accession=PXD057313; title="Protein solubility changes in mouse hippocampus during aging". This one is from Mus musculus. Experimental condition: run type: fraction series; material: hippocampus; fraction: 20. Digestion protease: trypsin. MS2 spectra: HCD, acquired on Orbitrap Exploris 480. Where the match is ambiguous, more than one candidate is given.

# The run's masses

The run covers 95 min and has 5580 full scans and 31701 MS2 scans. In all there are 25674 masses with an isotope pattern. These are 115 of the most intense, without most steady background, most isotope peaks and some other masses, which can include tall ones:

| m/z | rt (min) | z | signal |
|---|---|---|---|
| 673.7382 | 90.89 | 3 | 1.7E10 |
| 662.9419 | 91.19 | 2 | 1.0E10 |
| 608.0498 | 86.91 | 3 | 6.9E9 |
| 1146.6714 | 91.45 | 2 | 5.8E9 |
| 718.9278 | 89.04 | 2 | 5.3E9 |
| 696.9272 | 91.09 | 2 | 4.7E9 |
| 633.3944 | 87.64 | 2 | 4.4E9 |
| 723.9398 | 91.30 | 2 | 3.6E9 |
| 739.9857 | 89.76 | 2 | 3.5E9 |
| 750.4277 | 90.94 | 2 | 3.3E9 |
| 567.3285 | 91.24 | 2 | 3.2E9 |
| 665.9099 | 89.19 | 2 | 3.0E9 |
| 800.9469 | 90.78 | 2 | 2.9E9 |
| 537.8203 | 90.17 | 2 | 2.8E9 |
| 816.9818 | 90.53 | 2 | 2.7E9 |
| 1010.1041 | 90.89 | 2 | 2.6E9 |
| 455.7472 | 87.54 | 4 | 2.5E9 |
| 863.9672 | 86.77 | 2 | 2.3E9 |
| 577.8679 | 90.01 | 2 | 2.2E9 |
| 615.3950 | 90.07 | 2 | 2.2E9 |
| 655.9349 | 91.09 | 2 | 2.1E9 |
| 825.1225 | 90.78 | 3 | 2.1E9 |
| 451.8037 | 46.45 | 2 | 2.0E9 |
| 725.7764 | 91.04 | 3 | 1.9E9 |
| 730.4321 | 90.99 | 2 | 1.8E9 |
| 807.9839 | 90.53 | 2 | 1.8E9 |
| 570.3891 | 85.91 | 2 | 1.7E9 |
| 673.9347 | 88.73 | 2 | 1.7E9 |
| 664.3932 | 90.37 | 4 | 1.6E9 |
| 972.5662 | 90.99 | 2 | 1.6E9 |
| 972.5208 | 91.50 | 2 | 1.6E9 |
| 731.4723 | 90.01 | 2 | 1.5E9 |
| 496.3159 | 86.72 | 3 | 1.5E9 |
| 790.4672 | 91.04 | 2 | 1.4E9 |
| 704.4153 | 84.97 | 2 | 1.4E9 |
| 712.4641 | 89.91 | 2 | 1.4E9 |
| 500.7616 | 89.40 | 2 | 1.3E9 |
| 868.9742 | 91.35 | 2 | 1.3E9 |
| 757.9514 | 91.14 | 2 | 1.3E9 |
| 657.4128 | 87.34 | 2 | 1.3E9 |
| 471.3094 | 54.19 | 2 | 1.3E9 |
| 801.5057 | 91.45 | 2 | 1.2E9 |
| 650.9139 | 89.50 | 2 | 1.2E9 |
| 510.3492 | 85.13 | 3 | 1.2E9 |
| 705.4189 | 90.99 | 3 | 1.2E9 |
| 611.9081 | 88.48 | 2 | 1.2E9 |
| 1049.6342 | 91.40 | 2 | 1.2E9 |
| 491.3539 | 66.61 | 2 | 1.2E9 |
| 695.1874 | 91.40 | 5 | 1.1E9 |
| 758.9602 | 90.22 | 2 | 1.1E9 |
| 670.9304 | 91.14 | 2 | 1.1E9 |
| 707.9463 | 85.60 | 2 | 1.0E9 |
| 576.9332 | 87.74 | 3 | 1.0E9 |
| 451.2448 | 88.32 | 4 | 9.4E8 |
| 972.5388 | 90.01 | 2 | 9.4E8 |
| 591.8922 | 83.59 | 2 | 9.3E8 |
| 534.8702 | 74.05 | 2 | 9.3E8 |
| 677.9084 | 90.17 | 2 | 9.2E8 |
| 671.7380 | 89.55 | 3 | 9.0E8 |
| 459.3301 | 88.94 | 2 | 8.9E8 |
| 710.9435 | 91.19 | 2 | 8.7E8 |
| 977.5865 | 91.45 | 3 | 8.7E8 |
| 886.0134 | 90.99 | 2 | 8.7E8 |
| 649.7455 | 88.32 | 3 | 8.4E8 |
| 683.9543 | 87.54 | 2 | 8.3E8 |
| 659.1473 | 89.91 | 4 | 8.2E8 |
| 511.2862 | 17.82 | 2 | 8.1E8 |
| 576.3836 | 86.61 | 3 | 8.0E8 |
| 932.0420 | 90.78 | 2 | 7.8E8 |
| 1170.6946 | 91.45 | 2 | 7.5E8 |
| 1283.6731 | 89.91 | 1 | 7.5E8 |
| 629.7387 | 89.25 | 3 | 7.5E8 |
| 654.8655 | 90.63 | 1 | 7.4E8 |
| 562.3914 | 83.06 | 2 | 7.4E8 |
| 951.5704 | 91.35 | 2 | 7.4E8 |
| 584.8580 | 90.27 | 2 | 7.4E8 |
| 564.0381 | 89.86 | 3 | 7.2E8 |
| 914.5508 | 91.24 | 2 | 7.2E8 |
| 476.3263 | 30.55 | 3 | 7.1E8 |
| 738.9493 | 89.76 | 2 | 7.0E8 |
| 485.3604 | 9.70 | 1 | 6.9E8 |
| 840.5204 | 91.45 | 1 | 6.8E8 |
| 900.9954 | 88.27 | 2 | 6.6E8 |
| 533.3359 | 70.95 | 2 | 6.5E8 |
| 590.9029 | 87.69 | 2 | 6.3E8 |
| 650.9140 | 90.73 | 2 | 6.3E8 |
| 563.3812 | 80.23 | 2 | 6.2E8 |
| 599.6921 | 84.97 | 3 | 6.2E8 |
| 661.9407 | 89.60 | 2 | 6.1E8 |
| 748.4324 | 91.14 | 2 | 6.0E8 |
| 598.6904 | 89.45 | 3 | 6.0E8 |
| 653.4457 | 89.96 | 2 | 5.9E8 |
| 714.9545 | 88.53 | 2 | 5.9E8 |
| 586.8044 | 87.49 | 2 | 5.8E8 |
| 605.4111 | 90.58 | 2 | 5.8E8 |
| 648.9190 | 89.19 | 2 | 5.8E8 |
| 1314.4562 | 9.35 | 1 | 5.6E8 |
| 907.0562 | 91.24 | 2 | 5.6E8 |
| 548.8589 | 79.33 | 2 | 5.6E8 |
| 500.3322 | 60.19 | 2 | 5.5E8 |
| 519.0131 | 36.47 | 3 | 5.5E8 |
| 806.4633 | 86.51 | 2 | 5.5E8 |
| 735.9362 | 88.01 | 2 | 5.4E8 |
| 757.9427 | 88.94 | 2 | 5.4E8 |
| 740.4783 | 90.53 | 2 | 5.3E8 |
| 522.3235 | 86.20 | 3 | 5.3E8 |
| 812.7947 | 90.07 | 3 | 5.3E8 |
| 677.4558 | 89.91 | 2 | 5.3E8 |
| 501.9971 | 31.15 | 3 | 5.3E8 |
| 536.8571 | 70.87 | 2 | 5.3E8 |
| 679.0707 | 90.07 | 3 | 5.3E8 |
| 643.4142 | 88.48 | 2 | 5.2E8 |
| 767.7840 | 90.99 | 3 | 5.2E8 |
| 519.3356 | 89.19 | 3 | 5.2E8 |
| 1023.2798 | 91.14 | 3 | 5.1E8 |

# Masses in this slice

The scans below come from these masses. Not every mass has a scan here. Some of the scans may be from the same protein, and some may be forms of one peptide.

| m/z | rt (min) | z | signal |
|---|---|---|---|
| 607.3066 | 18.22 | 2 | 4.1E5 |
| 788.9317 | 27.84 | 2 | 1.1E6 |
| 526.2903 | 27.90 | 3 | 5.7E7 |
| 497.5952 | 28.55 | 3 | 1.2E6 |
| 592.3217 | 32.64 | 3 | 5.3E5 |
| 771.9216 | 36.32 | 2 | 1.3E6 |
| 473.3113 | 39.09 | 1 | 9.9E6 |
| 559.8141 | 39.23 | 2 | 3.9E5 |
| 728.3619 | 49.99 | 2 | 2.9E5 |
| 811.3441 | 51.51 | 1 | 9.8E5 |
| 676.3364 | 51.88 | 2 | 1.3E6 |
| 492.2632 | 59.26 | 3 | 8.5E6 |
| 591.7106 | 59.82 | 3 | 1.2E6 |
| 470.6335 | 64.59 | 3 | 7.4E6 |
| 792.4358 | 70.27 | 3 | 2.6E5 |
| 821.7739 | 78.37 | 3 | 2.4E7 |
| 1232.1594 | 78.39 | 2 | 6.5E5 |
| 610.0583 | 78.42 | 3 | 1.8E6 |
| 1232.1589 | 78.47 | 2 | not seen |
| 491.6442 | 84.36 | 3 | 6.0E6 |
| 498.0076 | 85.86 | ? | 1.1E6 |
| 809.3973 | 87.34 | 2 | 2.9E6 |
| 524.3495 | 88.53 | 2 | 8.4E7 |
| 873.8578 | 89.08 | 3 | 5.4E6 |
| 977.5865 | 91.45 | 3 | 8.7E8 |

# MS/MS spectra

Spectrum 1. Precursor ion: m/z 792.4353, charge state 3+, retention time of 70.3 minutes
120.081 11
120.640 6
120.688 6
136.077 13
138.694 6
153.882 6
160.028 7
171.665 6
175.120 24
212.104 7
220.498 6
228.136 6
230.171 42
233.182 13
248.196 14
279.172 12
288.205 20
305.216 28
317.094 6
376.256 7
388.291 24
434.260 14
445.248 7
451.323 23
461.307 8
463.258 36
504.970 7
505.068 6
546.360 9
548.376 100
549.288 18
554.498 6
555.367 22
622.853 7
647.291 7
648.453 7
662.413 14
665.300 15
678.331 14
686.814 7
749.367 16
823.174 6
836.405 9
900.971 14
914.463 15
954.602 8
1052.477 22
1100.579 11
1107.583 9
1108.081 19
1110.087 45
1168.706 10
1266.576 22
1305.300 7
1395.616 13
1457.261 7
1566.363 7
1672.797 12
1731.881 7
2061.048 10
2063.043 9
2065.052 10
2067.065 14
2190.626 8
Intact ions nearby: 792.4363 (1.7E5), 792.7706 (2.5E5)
Best match: (tmtpro)-EDEASTDVDEK(tmtpro)PK(tmtpro)
Assignment confidence: 0.99
From: Monocarboxylate transporter 1 (Slc16a1, P53986)
Annotation: y(1) at 451.323 | y(2) at 548.376 | y(4)(2+) at 555.367 | y(6)(2+) at 662.413 | b(1) at 434.260 | b(2) at 549.288 | b(3) at 678.331 | b(4) at 749.367 | b(5) at 836.405 | b(7) at 1052.477 | b(9) at 1266.576 | b(10) at 1395.616 | b(11)(2+) at 914.463 | y(4)-18(2+) at 546.360 | cleaved tag at 305.216

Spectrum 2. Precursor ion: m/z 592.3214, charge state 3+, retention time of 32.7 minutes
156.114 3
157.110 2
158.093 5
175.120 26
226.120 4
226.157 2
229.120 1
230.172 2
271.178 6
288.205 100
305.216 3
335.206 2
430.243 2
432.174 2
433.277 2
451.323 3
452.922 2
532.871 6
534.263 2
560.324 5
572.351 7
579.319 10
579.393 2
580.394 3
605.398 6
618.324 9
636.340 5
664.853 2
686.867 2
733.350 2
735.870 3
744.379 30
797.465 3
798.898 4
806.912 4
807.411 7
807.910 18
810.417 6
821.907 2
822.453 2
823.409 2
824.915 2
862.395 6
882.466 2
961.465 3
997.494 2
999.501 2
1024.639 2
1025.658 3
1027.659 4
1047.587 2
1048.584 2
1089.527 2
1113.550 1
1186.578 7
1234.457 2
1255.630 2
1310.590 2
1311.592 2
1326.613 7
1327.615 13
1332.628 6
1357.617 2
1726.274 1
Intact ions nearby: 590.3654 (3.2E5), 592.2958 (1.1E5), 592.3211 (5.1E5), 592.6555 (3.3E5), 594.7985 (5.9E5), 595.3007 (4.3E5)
Best match: (tmtpro)-QRPQVEDNTDIR
Assignment confidence: 0.99
From: Cadherin-12 (Cdh12, Q5RJH3)
Annotation: y(1) at 175.120 | y(2) at 288.205 | y(5) at 618.324 | y(6) at 733.350 | y(7) at 862.395 | y(8) at 961.465 | y(9) at 1089.527 | y(10) at 1186.578 | b(1) at 433.277 | b(7)(2+) at 579.319 | b(8)(2+) at 636.340 | b(9)(2+) at 686.867 | b(10)(2+) at 744.379 | y(1)-18 at 157.110 | y(1)-17 at 158.093 | y(2)-17 at 271.178 | b(2)-17 at 572.351 | b(3)-17(2+) at 335.206 | b(4)-17 at 797.465 | b(10)-17(2+) at 735.870 | internal PQ at 226.120 | internal VE at 229.120 | cleaved tag at 305.216

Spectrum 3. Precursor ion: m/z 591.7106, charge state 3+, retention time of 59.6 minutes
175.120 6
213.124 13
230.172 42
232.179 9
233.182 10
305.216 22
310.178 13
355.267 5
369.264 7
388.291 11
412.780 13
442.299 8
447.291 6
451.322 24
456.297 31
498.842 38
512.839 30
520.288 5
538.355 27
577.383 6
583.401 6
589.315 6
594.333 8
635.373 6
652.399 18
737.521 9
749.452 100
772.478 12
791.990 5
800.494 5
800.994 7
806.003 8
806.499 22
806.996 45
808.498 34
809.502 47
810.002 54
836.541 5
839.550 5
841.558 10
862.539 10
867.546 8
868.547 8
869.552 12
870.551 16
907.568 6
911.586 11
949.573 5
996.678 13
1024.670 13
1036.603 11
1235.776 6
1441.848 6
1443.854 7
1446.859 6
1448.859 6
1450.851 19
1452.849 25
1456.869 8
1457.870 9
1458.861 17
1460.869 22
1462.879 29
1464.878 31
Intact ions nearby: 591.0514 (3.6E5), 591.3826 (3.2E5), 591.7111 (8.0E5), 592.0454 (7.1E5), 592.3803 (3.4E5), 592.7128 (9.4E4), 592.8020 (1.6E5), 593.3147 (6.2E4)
Best match: (tmtpro)-K(tmtpro)SSLPNSK(tmtpro)
Assignment confidence: 0.99
From: Receptor-type tyrosine-protein phosphatase delta (Ptprd, Q64487)
Annotation: y(1) at 451.322 | y(2) at 538.355 | y(3) at 652.399 | y(4) at 749.452 | y(5) at 862.539 | y(6) at 949.573 | y(7) at 1036.603 | b(1) at 737.521 | b(1)(2+) at 369.264 | b(2)(2+) at 412.780 | b(3) at 911.586 | b(3)(2+) at 456.297 | b(4) at 1024.670 | b(4)(2+) at 512.839 | b(6) at 1235.776 | y(3)-17 at 635.373 | b(3)-18(2+) at 447.291 | a(4) at 996.678 | cleaved tag at 305.216

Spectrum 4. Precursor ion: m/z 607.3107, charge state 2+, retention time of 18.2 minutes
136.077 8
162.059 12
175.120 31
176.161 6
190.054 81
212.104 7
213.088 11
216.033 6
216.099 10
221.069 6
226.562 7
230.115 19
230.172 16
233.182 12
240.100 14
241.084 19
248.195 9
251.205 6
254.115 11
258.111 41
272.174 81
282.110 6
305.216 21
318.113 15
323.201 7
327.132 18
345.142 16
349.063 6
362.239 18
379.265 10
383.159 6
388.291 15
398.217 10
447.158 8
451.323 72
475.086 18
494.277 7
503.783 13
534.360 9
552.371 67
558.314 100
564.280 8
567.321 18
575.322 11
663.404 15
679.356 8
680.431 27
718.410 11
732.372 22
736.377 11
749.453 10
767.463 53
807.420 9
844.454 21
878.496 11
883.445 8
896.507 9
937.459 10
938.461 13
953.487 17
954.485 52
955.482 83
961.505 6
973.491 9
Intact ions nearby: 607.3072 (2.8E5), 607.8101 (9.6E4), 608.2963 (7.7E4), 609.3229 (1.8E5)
Best match: (ac)-M(ox)QESQTK(tmtpro)
Assignment confidence: 0.99
From: Brefeldin A-inhibited guanine nucleotide-exchange protein 2 (Arfgef2, A2A5R2)
Annotation: y(1) at 451.323 | y(2) at 552.371 | y(3) at 680.431 | y(4) at 767.463 | y(5) at 896.507 | b(1) at 190.054 | b(2) at 318.113 | b(3) at 447.158 | y(2)-18 at 534.360 | y(3)-17 at 663.404 | y(4)-18 at 749.453 | y(5)-18 at 878.496 | y(6)-18(2+) at 503.783 | b(2)-64 at 254.115 | b(3)-64 at 383.159 | a(1) at 162.059 | internal QES-18 at 327.132 | internal QES at 345.142 | cleaved tag at 305.216

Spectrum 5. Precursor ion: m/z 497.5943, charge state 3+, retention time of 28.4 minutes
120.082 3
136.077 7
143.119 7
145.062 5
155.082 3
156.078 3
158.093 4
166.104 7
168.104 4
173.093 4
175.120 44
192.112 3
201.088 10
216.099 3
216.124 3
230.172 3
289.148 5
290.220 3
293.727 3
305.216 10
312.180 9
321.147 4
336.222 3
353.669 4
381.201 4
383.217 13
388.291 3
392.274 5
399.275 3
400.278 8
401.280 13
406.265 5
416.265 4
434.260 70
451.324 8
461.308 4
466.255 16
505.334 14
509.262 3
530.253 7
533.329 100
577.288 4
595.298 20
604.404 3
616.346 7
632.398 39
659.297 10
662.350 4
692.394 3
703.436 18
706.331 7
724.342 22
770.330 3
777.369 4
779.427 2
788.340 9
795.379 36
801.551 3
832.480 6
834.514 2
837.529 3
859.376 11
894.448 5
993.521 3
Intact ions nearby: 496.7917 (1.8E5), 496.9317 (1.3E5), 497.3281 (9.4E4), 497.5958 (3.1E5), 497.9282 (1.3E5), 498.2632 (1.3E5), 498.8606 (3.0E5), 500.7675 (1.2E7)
Best match: (tmtpro)-EVVAEEM(ox)AHR
Assignment confidence: 0.99
From: Formin-binding protein 1-like (Fnbp1l, Q8K012)
Annotation: y(1) at 175.120 | y(2) at 312.180 | y(3) at 383.217 | y(3)(2+) at 192.112 | y(4) at 530.253 | y(5) at 659.297 | y(6) at 788.340 | y(7) at 859.376 | b(1) at 434.260 | b(2) at 533.329 | b(3) at 632.398 | b(4) at 703.436 | b(5) at 832.480 | y(1)-17 at 158.093 | y(4)-64 at 466.255 | y(5)-64 at 595.298 | y(5)-18(2+) at 321.147 | y(6)-64 at 724.342 | y(6)-18 at 770.330 | y(7)-64 at 795.379 | y(8)-64 at 894.448 | y(9)-64 at 993.521 | a(1) at 406.265 | a(2) at 505.334 | a(3) at 604.404 | internal AE-28 at 173.093 | internal AE at 201.088 | cleaved tag at 305.216

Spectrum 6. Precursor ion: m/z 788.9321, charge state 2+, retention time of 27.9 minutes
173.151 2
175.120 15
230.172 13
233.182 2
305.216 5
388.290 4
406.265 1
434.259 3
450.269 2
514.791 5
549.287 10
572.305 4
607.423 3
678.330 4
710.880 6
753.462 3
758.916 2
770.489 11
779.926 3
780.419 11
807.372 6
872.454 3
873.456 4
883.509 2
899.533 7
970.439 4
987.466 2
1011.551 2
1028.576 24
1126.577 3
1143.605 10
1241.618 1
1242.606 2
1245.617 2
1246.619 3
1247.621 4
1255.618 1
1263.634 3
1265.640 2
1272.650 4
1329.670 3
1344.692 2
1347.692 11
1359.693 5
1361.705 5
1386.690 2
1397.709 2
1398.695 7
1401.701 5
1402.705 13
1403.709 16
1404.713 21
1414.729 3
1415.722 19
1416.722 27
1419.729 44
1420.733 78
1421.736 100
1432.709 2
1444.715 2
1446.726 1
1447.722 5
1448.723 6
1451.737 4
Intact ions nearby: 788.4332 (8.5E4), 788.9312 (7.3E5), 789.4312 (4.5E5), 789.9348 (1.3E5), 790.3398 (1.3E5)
Best match: (tmtpro)-EDEEYK(tmtpro)R
Assignment confidence: 0.99
From: Acetyl-CoA acetyltransferase, mitochondrial (Acat1, Q8QZT1)
Annotation: y(1) at 175.120 | y(2) at 607.423 | y(3) at 770.489 | y(4) at 899.533 | y(4)(2+) at 450.269 | y(5) at 1028.576 | y(5)(2+) at 514.791 | y(6) at 1143.605 | y(6)(2+) at 572.305 | b(1) at 434.259 | b(2) at 549.287 | b(3) at 678.330 | b(4) at 807.372 | b(5) at 970.439 | y(3)-17 at 753.462 | y(5)-17 at 1011.551 | y(6)-17 at 1126.577 | a(1) at 406.265 | precursor-18(2+) at 779.926 | precursor-17(2+) at 780.419 | cleaved tag at 305.216

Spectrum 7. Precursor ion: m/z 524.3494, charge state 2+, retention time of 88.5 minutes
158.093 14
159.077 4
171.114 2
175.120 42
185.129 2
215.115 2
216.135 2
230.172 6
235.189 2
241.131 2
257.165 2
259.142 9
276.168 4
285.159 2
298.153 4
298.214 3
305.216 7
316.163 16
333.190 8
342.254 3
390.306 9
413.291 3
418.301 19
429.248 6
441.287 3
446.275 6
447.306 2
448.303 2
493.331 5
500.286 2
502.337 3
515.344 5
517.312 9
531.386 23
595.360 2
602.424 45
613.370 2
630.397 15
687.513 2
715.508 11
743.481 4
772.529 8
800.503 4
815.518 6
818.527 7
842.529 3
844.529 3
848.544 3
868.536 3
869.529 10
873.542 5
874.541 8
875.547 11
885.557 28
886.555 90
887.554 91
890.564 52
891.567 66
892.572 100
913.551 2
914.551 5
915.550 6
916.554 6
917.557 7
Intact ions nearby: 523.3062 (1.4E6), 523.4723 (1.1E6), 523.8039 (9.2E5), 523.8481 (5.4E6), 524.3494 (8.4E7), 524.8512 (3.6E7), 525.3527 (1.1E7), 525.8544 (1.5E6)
Best match: (tmtpro)-ILAIGTR
Assignment confidence: 0.99
From: Syntaxin-binding protein 5-like (Stxbp5l, Q5DQR4) (or a close relative)
Annotation: y(1) at 175.120 | y(2) at 276.168 | y(3) at 333.190 | y(4) at 446.275 | y(5) at 517.312 | y(6) at 630.397 | b(1) at 418.301 | b(2) at 531.386 | b(3) at 602.424 | b(4) at 715.508 | b(5) at 772.529 | y(1)-17 at 158.093 | y(2)-17 at 259.142 | y(3)-17 at 316.163 | y(4)-17 at 429.248 | y(5)-17 at 500.286 | y(6)-17 at 613.370 | a(1) at 390.306 | a(4) at 687.513 | precursor-18(2+) at 515.344 | internal LAI at 298.214 | cleaved tag at 305.216

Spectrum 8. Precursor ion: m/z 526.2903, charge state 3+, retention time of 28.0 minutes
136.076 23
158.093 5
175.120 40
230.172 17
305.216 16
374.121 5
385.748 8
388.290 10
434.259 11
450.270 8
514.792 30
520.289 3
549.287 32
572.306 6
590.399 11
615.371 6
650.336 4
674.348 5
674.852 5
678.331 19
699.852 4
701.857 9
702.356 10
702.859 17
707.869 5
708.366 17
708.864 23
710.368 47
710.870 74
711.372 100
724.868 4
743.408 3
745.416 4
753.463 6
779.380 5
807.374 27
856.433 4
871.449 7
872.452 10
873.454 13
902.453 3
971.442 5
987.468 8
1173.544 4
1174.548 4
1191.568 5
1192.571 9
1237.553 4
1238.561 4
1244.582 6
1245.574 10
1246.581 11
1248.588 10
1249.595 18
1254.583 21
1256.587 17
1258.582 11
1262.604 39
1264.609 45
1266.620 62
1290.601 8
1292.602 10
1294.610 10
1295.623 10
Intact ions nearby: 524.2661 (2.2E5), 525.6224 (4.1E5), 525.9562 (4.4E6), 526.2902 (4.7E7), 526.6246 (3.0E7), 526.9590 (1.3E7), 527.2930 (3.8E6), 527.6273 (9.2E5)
The same neutral mass as scan 6, at another charge and at about the same time. Shared peaks include that scan's b(1), b(2), b(3), b(4), y(1), y(4)(2+), y(5)(2+) and y(6)(2+).
Best match: (tmtpro)-EDEEYK(tmtpro)R
Assignment confidence: 0.99
From: Acetyl-CoA acetyltransferase, mitochondrial (Acat1, Q8QZT1)
Annotation: y(1) at 175.120 | y(3)(2+) at 385.748 | y(4)(2+) at 450.270 | y(5)(2+) at 514.792 | y(6)(2+) at 572.306 | b(1) at 434.259 | b(2) at 549.287 | b(3) at 678.331 | b(4) at 807.374 | y(1)-17 at 158.093 | y(2)-17 at 590.399 | y(3)-17 at 753.463 | a(3) at 650.336 | a(4) at 779.380 | precursor-18(3+) at 520.289 | internal DEE at 374.121 | immonium Y at 136.076 | cleaved tag at 305.216

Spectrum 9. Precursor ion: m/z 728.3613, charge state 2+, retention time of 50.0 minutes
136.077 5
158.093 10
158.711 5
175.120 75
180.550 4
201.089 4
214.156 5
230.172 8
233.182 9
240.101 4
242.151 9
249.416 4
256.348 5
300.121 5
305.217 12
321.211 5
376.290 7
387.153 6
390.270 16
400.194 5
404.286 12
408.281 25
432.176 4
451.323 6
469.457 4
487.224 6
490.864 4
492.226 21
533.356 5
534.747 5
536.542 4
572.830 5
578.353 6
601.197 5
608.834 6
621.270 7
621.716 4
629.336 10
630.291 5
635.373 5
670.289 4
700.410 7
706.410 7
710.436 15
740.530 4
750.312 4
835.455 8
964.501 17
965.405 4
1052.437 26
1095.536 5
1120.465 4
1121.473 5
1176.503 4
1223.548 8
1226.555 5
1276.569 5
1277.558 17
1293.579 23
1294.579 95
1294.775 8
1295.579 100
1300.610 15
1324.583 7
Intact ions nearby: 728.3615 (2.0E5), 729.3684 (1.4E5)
Best match: (tmtpro)-VSSGAEEMADR
Assignment confidence: 0.99
From: DNA repair protein complementing XP-C cells homolog (Xpc, P51612)
Annotation: y(1) at 175.120 | y(4) at 492.226 | y(5) at 621.270 | y(6) at 750.312 | y(9) at 965.405 | y(10) at 1052.437 | b(1) at 404.286 | b(3) at 578.353 | b(4) at 635.373 | b(5) at 706.410 | b(6) at 835.455 | b(7) at 964.501 | b(8) at 1095.536 | y(1)-17 at 158.093 | a(1) at 376.290 | internal GAEE at 387.153 | cleaved tag at 305.217

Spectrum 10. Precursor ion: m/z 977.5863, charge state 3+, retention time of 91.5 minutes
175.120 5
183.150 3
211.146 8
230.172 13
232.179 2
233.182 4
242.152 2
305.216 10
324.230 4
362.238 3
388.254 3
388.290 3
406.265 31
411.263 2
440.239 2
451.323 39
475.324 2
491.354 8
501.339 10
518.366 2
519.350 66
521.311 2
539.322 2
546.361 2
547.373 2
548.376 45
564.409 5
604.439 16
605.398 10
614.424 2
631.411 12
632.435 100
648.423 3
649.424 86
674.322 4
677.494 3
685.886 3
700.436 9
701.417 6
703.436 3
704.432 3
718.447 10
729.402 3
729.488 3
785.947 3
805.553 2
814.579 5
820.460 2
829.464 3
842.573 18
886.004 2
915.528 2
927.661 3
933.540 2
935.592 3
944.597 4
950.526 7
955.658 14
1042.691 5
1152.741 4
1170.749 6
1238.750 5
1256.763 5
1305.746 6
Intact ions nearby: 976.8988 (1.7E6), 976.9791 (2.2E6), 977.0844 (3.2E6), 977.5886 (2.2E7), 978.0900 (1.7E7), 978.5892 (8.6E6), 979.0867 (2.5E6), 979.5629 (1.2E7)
Best match: (tmtpro)-ANK(tmtpro)EFGDSLSLEILQIIK(tmtpro)
Assignment confidence: 0.90
From: Signal recognition particle subunit SRP68 (Srp68, Q8BMA6)
Annotation: y(1) at 451.323 | y(2) at 564.409 | y(3) at 677.494 | y(4) at 805.553 | b(7)(2+) at 685.886 | b(8)(2+) at 729.402 | b(9)(2+) at 785.947 | b(10)(2+) at 829.464 | b(11)(2+) at 886.004 | b(12)(2+) at 950.526 | b(10)-18(2+) at 820.460 | cleaved tag at 305.216

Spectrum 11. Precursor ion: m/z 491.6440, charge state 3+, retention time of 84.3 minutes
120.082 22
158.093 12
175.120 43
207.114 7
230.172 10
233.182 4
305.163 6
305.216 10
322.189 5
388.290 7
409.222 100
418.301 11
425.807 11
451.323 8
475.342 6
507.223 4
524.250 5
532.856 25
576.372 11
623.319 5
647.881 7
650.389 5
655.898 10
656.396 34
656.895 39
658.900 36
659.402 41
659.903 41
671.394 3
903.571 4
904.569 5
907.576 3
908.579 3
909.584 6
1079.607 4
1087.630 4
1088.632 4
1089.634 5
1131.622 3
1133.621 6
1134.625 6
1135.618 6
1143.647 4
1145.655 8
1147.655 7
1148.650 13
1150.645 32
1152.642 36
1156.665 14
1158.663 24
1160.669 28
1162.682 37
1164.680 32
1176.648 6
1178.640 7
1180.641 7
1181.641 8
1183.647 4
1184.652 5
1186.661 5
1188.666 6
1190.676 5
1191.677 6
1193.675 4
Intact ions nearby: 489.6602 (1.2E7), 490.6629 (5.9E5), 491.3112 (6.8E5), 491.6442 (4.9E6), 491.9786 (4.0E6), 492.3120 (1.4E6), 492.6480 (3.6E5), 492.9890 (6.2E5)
Best match: (tmtpro)-LK(tmtpro)VDSFR
Assignment confidence: 0.99
From: Proteasome activator complex subunit 3 (Psme3, P61290)
Annotation: y(1) at 175.120 | y(2) at 322.189 | y(3) at 409.222 | y(4) at 524.250 | y(5) at 623.319 | b(1) at 418.301 | b(2)(2+) at 425.807 | b(3)(2+) at 475.342 | b(4)(2+) at 532.856 | b(5)(2+) at 576.372 | y(1)-17 at 158.093 | y(2)-17 at 305.163 | y(4)-17 at 507.223 | immonium F at 120.082 | cleaved tag at 305.216

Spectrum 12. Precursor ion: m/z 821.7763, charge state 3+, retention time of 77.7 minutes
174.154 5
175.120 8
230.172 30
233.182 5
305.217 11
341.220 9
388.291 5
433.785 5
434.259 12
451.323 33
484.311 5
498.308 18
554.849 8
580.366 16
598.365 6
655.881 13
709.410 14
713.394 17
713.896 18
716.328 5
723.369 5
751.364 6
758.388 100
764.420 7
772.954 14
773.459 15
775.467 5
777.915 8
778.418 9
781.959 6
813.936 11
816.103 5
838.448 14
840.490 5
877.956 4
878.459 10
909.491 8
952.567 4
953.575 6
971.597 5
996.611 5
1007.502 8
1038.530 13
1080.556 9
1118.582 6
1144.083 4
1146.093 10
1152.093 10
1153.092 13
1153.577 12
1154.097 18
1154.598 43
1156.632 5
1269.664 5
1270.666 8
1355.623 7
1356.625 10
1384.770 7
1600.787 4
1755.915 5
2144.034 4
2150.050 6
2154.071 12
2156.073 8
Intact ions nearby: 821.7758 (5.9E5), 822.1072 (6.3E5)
Best match: (tmtpro)-EK(tmtpro)EISDDEAEEEK(tmtpro)
Assignment confidence: 0.99
From: Heat shock protein HSP 90-beta (Hsp90ab1, P11499)
Annotation: y(1) at 451.323 | y(2) at 580.366 | y(3) at 709.410 | y(4) at 838.448 | y(5) at 909.491 | y(6) at 1038.530 | y(9) at 1355.623 | b(1) at 434.259 | b(2)(2+) at 433.785 | b(3)(2+) at 498.308 | b(4)(2+) at 554.849 | b(5)(2+) at 598.365 | b(6)(2+) at 655.881 | b(7)(2+) at 713.394 | b(8)(2+) at 777.915 | b(10)(2+) at 877.956 | precursor-17(3+) at 816.103 | cleaved tag at 305.217 | b(7)(2+) iso1 at 713.896 | b(8)(2+) iso1 at 778.418 | y(9) iso1 at 1356.625

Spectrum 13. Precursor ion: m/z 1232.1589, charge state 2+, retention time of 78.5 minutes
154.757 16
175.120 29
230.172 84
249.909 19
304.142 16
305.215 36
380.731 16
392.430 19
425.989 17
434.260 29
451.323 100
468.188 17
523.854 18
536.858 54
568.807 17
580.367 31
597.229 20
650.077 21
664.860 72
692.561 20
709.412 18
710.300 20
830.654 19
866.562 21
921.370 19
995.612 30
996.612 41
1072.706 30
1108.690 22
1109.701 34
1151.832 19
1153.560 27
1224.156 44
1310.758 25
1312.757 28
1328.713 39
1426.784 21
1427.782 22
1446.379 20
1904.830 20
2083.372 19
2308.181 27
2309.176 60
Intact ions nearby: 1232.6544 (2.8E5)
Same neutral mass as scan 12, at another charge. Shared peaks include that scan's b(1), y(1), y(2) and y(3).
Best match: (tmtpro)-EK(tmtpro)EISDDEAEEEK(tmtpro)
Assignment confidence: 0.99
From: Heat shock protein HSP 90-beta (Hsp90ab1, P11499)
Annotation: y(1) at 451.323 | y(2) at 580.367 | y(3) at 709.412 | y(7) at 1153.560 | b(1) at 434.260 | b(2) at 866.562 | b(3) at 995.612 | b(4) at 1108.690 | b(6) at 1310.758 | cleaved tag at 305.215

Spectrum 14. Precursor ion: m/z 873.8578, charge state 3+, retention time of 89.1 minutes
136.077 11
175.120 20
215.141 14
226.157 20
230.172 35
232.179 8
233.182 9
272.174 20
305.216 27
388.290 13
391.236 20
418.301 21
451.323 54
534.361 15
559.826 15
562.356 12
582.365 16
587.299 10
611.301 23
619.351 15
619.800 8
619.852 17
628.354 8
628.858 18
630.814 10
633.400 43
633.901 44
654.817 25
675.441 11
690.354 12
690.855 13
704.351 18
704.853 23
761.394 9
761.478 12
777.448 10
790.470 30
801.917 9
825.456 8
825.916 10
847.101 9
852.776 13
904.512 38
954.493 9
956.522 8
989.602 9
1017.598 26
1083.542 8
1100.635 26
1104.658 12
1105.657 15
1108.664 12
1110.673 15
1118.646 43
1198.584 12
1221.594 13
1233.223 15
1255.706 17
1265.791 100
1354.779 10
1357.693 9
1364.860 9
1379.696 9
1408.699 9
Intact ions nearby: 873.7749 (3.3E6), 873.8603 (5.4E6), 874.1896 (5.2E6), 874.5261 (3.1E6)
Best match: (tmtpro)-IGSLDNITHVPGGGNK(tmtpro)K(tmtpro)
Assignment confidence: 0.99
From: Microtubule-associated protein tau (Mapt, P10637)
Annotation: y(1) at 451.323 | y(7) at 1265.791 | y(7)(2+) at 633.400 | y(8) at 1364.860 | b(1) at 418.301 | b(3) at 562.356 | b(4) at 675.441 | b(5) at 790.470 | b(6) at 904.512 | b(7) at 1017.598 | b(8) at 1118.646 | b(9) at 1255.706 | b(9)(2+) at 628.354 | b(10) at 1354.779 | b(8)-18 at 1100.635 | b(9)-18(2+) at 619.351 | a(3) at 534.361 | a(7) at 989.602 | internal IT at 215.141 | cleaved tag at 305.216 | b(9)-18(2+) iso1 at 619.852 | y(7)(2+) iso1 at 633.901

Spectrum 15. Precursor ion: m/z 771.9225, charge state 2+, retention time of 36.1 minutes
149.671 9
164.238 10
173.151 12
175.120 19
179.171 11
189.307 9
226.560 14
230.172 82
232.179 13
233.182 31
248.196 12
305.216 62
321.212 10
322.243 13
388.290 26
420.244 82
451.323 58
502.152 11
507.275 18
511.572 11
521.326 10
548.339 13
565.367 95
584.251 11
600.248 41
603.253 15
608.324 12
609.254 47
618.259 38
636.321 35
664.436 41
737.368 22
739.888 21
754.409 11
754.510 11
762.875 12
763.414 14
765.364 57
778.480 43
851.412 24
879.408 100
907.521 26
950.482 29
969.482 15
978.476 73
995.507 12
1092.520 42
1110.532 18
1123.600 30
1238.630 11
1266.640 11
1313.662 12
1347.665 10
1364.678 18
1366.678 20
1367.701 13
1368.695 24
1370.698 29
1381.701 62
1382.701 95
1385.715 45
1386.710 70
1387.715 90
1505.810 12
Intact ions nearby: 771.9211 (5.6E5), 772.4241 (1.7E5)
Best match: (tmtpro)-DSEENVNK(tmtpro)
Assignment confidence: 0.99
From: RB1-inducible coiled-coil protein 1 (Rb1cc1, Q9ESK9)
Annotation: y(1) at 451.323 | y(2) at 565.367 | y(3) at 664.436 | y(4) at 778.480 | y(5) at 907.521 | y(7) at 1123.600 | b(1) at 420.244 | b(2) at 507.275 | b(3) at 636.321 | b(4) at 765.364 | b(5) at 879.408 | b(6) at 978.476 | b(7) at 1092.520 | y(2)-17 at 548.339 | a(3) at 608.324 | a(4) at 737.368 | a(5) at 851.412 | a(6) at 950.482 | precursor-17(2+) at 763.414 | cleaved tag at 305.216

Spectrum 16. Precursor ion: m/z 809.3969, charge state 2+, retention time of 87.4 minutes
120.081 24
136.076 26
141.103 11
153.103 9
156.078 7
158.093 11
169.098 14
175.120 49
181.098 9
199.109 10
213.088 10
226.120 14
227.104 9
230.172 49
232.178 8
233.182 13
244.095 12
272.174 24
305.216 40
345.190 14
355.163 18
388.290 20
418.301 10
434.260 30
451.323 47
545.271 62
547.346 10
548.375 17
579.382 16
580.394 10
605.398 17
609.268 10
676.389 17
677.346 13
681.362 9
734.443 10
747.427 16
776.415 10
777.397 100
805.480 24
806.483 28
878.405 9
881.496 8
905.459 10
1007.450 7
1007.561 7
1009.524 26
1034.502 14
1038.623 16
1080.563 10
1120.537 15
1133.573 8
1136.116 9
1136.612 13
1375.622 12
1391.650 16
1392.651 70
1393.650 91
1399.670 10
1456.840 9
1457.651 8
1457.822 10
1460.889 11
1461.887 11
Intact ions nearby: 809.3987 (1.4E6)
Best match: (tmtpro)-EIEAFDAESM(ox)R
Assignment confidence: 0.85
Competing matches: (tmtpro)-EIEAFDSESMR (confidence 0.10)
From: Isoform 2 of Serine/threonine-protein kinase TAO2 (Taok2, Q6ZQ29-2) (or a close relative)
Annotation under the best match: y(1) at 175.120 | y(5) at 609.268 | b(1) at 434.260 | b(2) at 547.346 | b(3) at 676.389 | b(4) at 747.427 | b(6) at 1009.524 | b(7) at 1080.563 | y(1)-17 at 158.093 | y(3)-64 at 345.190 | y(5)-64 at 545.271 | y(8)-64 at 878.405 | y(9)-64 at 1007.450 | y(10)-64 at 1120.537 | precursor-64(2+) at 777.397 | immonium F at 120.081 | cleaved tag at 305.216
Looks chimeric with: (tmtpro)-ENEVEEVK(tmtpro)EEGPK(tmtpro), charge 3, m/z 810.12; its peaks: y(1) at 451.323 | y(2) at 548.375 | y(3) at 605.398 | b(3) at 677.346 | y(4) at 734.443 | b(4) at 776.415 | b(5) at 905.459 | b(6) at 1034.502 | b(7) at 1133.573

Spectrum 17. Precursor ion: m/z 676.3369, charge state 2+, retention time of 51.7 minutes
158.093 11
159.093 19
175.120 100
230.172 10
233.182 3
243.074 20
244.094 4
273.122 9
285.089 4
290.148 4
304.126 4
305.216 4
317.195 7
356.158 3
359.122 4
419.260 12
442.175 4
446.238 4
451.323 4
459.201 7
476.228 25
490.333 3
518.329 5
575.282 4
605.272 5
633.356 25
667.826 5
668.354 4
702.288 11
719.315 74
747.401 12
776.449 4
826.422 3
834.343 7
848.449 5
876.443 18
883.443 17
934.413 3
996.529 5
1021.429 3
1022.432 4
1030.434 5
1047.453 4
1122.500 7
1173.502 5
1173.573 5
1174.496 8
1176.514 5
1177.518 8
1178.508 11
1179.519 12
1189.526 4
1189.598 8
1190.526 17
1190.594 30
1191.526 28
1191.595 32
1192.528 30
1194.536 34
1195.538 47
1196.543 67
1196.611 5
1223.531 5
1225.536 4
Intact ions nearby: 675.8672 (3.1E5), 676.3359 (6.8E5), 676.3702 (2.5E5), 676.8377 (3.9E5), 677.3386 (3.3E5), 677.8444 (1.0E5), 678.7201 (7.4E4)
Best match: (tmtpro)-NVDNEWDR
Assignment confidence: 0.99
From: YLP motif-containing protein 1 (Ylpm1, D3YWX2)
Annotation: y(1) at 175.120 | y(2) at 290.148 | y(3) at 476.228 | y(4) at 605.272 | y(5) at 719.315 | y(6) at 834.343 | b(1) at 419.260 | b(2) at 518.329 | b(3) at 633.356 | b(4) at 747.401 | b(5) at 876.443 | y(1)-17 at 158.093 | y(2)-17 at 273.122 | y(3)-17 at 459.201 | y(5)-17 at 702.288 | a(2) at 490.333 | a(5) at 848.449 | precursor-17(2+) at 667.826 | internal NE at 244.094 | internal DNE at 359.122 | immonium W at 159.093 | cleaved tag at 305.216

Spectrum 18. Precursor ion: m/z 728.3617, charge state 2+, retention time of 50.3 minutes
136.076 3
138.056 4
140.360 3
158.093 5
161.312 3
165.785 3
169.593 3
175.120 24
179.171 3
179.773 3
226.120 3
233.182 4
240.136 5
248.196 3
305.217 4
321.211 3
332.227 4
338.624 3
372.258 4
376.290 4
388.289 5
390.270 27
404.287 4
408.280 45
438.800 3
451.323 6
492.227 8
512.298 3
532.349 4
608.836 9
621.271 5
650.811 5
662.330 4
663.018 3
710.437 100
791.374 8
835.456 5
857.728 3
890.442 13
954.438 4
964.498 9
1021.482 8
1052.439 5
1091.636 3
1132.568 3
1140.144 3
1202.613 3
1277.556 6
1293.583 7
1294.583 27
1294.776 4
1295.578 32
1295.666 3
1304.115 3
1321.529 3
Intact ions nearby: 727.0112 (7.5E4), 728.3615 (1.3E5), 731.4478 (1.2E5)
Same precursor as scan 9 and at about the same time. The peaks in common include that scan's b(1), b(6), b(7), y(1), y(4), y(5) and y(10).
Best match: (tmtpro)-VSSGAEEMADR
Assignment confidence: 0.90
From: DNA repair protein complementing XP-C cells homolog (Xpc, P51612)
Annotation: y(1) at 175.120 | y(4) at 492.227 | y(5) at 621.271 | y(10) at 1052.439 | b(1) at 404.287 | b(6) at 835.456 | b(7) at 964.498 | y(1)-17 at 158.093 | a(1) at 376.290 | cleaved tag at 305.217

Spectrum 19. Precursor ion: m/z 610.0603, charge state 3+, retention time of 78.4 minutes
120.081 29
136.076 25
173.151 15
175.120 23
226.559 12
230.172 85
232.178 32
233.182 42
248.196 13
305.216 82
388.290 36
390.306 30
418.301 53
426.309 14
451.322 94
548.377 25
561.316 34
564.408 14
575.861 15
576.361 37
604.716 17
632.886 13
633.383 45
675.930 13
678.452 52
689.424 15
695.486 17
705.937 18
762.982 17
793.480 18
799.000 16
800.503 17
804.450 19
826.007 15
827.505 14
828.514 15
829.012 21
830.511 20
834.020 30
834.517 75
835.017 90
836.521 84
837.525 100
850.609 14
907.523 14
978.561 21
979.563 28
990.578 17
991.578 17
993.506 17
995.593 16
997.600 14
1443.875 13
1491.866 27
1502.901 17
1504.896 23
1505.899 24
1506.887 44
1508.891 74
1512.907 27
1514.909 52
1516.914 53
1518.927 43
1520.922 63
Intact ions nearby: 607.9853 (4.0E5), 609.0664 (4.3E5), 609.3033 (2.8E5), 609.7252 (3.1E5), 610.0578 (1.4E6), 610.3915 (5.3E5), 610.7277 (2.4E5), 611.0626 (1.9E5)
Best match: (tmtpro)-LK(tmtpro)ANDNLK(tmtpro)
Assignment confidence: 0.99
From: Receptor-type tyrosine-protein phosphatase delta (Ptprd, Q64487)
Annotation: y(1) at 451.322 | y(2) at 564.408 | y(3) at 678.452 | y(4) at 793.480 | y(5) at 907.523 | y(6) at 978.561 | y(7)(2+) at 705.937 | b(1) at 418.301 | b(2) at 850.609 | b(5)(2+) at 575.861 | b(6)(2+) at 632.886 | b(7)(2+) at 689.424 | a(1) at 390.306 | cleaved tag at 305.216

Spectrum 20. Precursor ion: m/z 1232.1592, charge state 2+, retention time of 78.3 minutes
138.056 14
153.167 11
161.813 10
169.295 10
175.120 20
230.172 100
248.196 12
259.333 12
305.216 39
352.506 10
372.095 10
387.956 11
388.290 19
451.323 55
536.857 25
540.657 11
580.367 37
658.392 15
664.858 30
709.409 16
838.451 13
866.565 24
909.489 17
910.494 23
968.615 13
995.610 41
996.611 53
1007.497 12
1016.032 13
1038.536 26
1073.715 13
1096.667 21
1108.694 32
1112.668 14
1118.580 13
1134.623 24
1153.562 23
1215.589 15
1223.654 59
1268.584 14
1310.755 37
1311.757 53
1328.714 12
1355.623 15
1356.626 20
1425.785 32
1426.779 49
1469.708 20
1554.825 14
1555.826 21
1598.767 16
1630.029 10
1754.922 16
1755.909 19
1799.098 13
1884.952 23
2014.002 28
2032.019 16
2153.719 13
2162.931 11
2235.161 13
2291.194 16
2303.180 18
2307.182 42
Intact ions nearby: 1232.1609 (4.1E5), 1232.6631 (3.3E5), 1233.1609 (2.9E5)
The same precursor as scan 13 and at about the same time. The peaks in common include that scan's b(2), b(3), b(4), b(6), y(1), y(2), y(3) and y(7).
Best match: (tmtpro)-EK(tmtpro)EISDDEAEEEK(tmtpro)
Assignment confidence: 0.99
From: Heat shock protein HSP 90-beta (Hsp90ab1, P11499)
Annotation: y(1) at 451.323 | y(2) at 580.367 | y(3) at 709.409 | y(4) at 838.451 | y(5) at 909.489 | y(6) at 1038.536 | y(7) at 1153.562 | y(8) at 1268.584 | y(9) at 1355.623 | b(2) at 866.565 | b(3) at 995.610 | b(4) at 1108.694 | b(6) at 1310.755 | b(7) at 1425.785 | b(8) at 1554.825 | b(10) at 1754.922 | precursor-17(2+) at 1223.654 | cleaved tag at 305.216 | b(6) iso1 at 1311.757 | y(9) iso1 at 1356.626 | b(7) iso1 at 1426.779 | b(8) iso1 at 1555.826

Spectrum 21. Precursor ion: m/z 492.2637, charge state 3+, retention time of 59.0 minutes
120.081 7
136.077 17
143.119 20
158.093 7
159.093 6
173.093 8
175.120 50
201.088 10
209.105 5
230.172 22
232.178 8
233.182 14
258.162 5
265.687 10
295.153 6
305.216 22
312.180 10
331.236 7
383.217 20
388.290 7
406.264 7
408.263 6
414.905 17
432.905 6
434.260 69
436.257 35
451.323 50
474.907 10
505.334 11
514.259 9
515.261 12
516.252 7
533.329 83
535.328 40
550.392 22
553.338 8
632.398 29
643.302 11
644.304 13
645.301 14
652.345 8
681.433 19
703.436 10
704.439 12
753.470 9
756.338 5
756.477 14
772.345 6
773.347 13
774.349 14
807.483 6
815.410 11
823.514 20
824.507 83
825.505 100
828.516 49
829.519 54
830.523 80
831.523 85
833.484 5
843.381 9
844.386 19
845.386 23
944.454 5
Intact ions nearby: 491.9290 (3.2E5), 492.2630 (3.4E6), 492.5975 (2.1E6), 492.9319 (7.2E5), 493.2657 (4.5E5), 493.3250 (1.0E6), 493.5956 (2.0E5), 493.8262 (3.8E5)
Relative to scan 5, the neutral mass is about 15.99 Da lighter. Shared peaks include scan 5's b(1), b(2), b(3), b(4), y(1), y(2) and y(3). Moved by the same mass: scan 5's y(4) to 514.259, y(5) to 643.302, y(6) to 772.345, y(7) to 843.381.
Best match: (tmtpro)-EVVAEEMAHR
Assignment confidence: 0.99
From: Formin-binding protein 1-like (Fnbp1l, Q8K012)
Annotation: y(1) at 175.120 | y(2) at 312.180 | y(3) at 383.217 | y(4) at 514.259 | y(5) at 643.302 | y(6) at 772.345 | y(7) at 843.381 | b(1) at 434.260 | b(2) at 533.329 | b(3) at 632.398 | b(4) at 703.436 | y(1)-17 at 158.093 | y(2)-17 at 295.153 | a(1) at 406.264 | a(2) at 505.334 | cleaved tag at 305.216

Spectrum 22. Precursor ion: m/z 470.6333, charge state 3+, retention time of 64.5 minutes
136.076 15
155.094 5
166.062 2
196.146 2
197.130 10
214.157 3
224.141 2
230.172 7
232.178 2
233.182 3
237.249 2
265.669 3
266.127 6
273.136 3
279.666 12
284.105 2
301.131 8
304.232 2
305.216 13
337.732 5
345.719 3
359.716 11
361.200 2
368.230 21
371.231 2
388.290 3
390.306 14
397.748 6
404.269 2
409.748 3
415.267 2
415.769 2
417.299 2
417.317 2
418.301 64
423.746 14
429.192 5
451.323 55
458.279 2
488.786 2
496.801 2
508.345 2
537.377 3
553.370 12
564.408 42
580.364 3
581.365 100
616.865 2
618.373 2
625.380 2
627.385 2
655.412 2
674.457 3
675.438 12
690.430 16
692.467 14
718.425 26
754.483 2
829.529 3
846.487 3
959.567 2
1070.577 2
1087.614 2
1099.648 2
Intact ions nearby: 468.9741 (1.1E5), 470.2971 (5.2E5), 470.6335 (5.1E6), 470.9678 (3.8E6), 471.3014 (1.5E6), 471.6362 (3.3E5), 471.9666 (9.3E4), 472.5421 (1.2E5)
Best match: (tmtpro)-LYHALGK(tmtpro)
Assignment confidence: 0.85
From: Anaphase-promoting complex subunit 5 (Anapc5, Q8BTZ4)
Annotation: y(1) at 451.323 | y(2) at 508.345 | y(4) at 692.467 | y(5) at 829.529 | y(5)(2+) at 415.267 | y(6)(2+) at 496.801 | b(1) at 418.301 | b(2) at 581.365 | b(3) at 718.425 | b(3)(2+) at 359.716 | b(6) at 959.567 | y(4)-18 at 674.457 | y(4)-17 at 675.438 | a(1) at 390.306 | a(2) at 553.370 | a(3) at 690.430 | internal YH-28 at 273.136 | internal YH at 301.131 | immonium Y at 136.076 | cleaved tag at 305.216

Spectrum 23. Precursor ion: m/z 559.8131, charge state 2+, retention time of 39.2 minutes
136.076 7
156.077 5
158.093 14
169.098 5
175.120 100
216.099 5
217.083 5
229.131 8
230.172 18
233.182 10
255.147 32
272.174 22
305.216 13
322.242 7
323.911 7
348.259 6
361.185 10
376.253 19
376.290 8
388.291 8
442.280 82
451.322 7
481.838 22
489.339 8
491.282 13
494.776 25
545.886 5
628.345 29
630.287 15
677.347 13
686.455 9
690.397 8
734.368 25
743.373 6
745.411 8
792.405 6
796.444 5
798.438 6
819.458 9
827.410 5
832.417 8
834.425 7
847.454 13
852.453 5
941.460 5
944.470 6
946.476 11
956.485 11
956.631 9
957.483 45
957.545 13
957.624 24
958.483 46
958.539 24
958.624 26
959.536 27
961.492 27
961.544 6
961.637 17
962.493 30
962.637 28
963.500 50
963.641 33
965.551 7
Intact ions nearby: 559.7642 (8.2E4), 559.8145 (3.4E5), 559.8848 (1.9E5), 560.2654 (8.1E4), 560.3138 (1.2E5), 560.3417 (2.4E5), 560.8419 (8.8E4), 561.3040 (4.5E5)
Best match: (tmtpro)-ADADGIPR
Assignment confidence: 0.99
From: Mitochondrial translation release factor in rescue (Mtrfr, Q80VP5)
Annotation: y(1) at 175.120 | y(2) at 272.174 | y(4) at 442.280 | y(6) at 628.345 | y(7) at 743.373 | b(1) at 376.253 | b(2) at 491.282 | b(4) at 677.347 | b(5) at 734.368 | b(6) at 847.454 | y(1)-17 at 158.093 | y(2)-17 at 255.147 | a(1) at 348.259 | a(6) at 819.458 | cleaved tag at 305.216

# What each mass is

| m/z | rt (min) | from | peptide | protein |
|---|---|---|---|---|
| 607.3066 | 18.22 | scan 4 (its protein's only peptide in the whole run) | (ac)-M(ox)QESQTK(tmtpro) | Arfgef2 (rests on one peptide) |
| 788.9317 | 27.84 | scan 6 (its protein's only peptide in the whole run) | (tmtpro)-EDEEYK(tmtpro)R | Acat1 (rests on one peptide) |
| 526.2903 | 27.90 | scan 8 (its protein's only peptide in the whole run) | (tmtpro)-EDEEYK(tmtpro)R | Acat1 (rests on one peptide) |
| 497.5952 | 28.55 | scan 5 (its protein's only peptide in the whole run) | (tmtpro)-EVVAEEM(ox)AHR | Fnbp1l (rests on one peptide) |
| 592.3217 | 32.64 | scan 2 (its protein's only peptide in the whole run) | (tmtpro)-QRPQVEDNTDIR | Cdh12 (rests on one peptide) |
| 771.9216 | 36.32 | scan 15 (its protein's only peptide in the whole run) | (tmtpro)-DSEENVNK(tmtpro) | Rb1cc1 (rests on one peptide) |
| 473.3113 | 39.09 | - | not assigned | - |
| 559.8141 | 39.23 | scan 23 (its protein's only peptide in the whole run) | (tmtpro)-ADADGIPR | Mtrfr (rests on one peptide) |
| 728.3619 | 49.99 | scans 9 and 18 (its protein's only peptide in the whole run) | (tmtpro)-VSSGAEEMADR | Xpc (rests on one peptide) |
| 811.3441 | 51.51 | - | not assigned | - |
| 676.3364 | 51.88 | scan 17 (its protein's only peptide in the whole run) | (tmtpro)-NVDNEWDR | Ylpm1 (rests on one peptide) |
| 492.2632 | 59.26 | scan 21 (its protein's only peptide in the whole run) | (tmtpro)-EVVAEEMAHR | Fnbp1l (rests on one peptide) |
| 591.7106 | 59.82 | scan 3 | (tmtpro)-K(tmtpro)SSLPNSK(tmtpro) | Ptprd |
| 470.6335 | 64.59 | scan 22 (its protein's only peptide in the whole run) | (tmtpro)-LYHALGK(tmtpro) | Anapc5 (rests on one peptide) |
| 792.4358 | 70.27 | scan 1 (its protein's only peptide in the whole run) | (tmtpro)-EDEASTDVDEK(tmtpro)PK(tmtpro) | Slc16a1 (rests on one peptide) |
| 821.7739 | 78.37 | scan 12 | (tmtpro)-EK(tmtpro)EISDDEAEEEK(tmtpro) | Hsp90ab1 |
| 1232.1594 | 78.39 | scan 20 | (tmtpro)-EK(tmtpro)EISDDEAEEEK(tmtpro) | Hsp90ab1 |
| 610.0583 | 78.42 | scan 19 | (tmtpro)-LK(tmtpro)ANDNLK(tmtpro) | Ptprd |
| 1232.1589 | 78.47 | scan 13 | (tmtpro)-EK(tmtpro)EISDDEAEEEK(tmtpro) | Hsp90ab1 |
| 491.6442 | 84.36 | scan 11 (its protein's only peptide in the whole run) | (tmtpro)-LK(tmtpro)VDSFR | Psme3 (rests on one peptide) |
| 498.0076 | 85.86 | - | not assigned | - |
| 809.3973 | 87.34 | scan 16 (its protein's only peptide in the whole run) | (tmtpro)-EIEAFDAESM(ox)R | Taok2 (or a close relative) (rests on one peptide) |
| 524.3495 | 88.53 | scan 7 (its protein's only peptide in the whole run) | (tmtpro)-ILAIGTR | Stxbp5l (or a close relative) (rests on one peptide) |
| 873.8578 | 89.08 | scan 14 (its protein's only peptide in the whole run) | (tmtpro)-IGSLDNITHVPGGGNK(tmtpro)K(tmtpro) | Mapt (rests on one peptide) |
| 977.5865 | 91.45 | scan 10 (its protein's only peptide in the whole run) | (tmtpro)-ANK(tmtpro)EFGDSLSLEILQIIK(tmtpro) | Srp68 (rests on one peptide) |

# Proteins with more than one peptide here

- Scans 3 and 19: 2 peptides of Receptor-type tyrosine-protein phosphatase delta (Ptprd, Q64487). These scans cover residues 1301-1308 and 1349-1356 of its 1912 residues.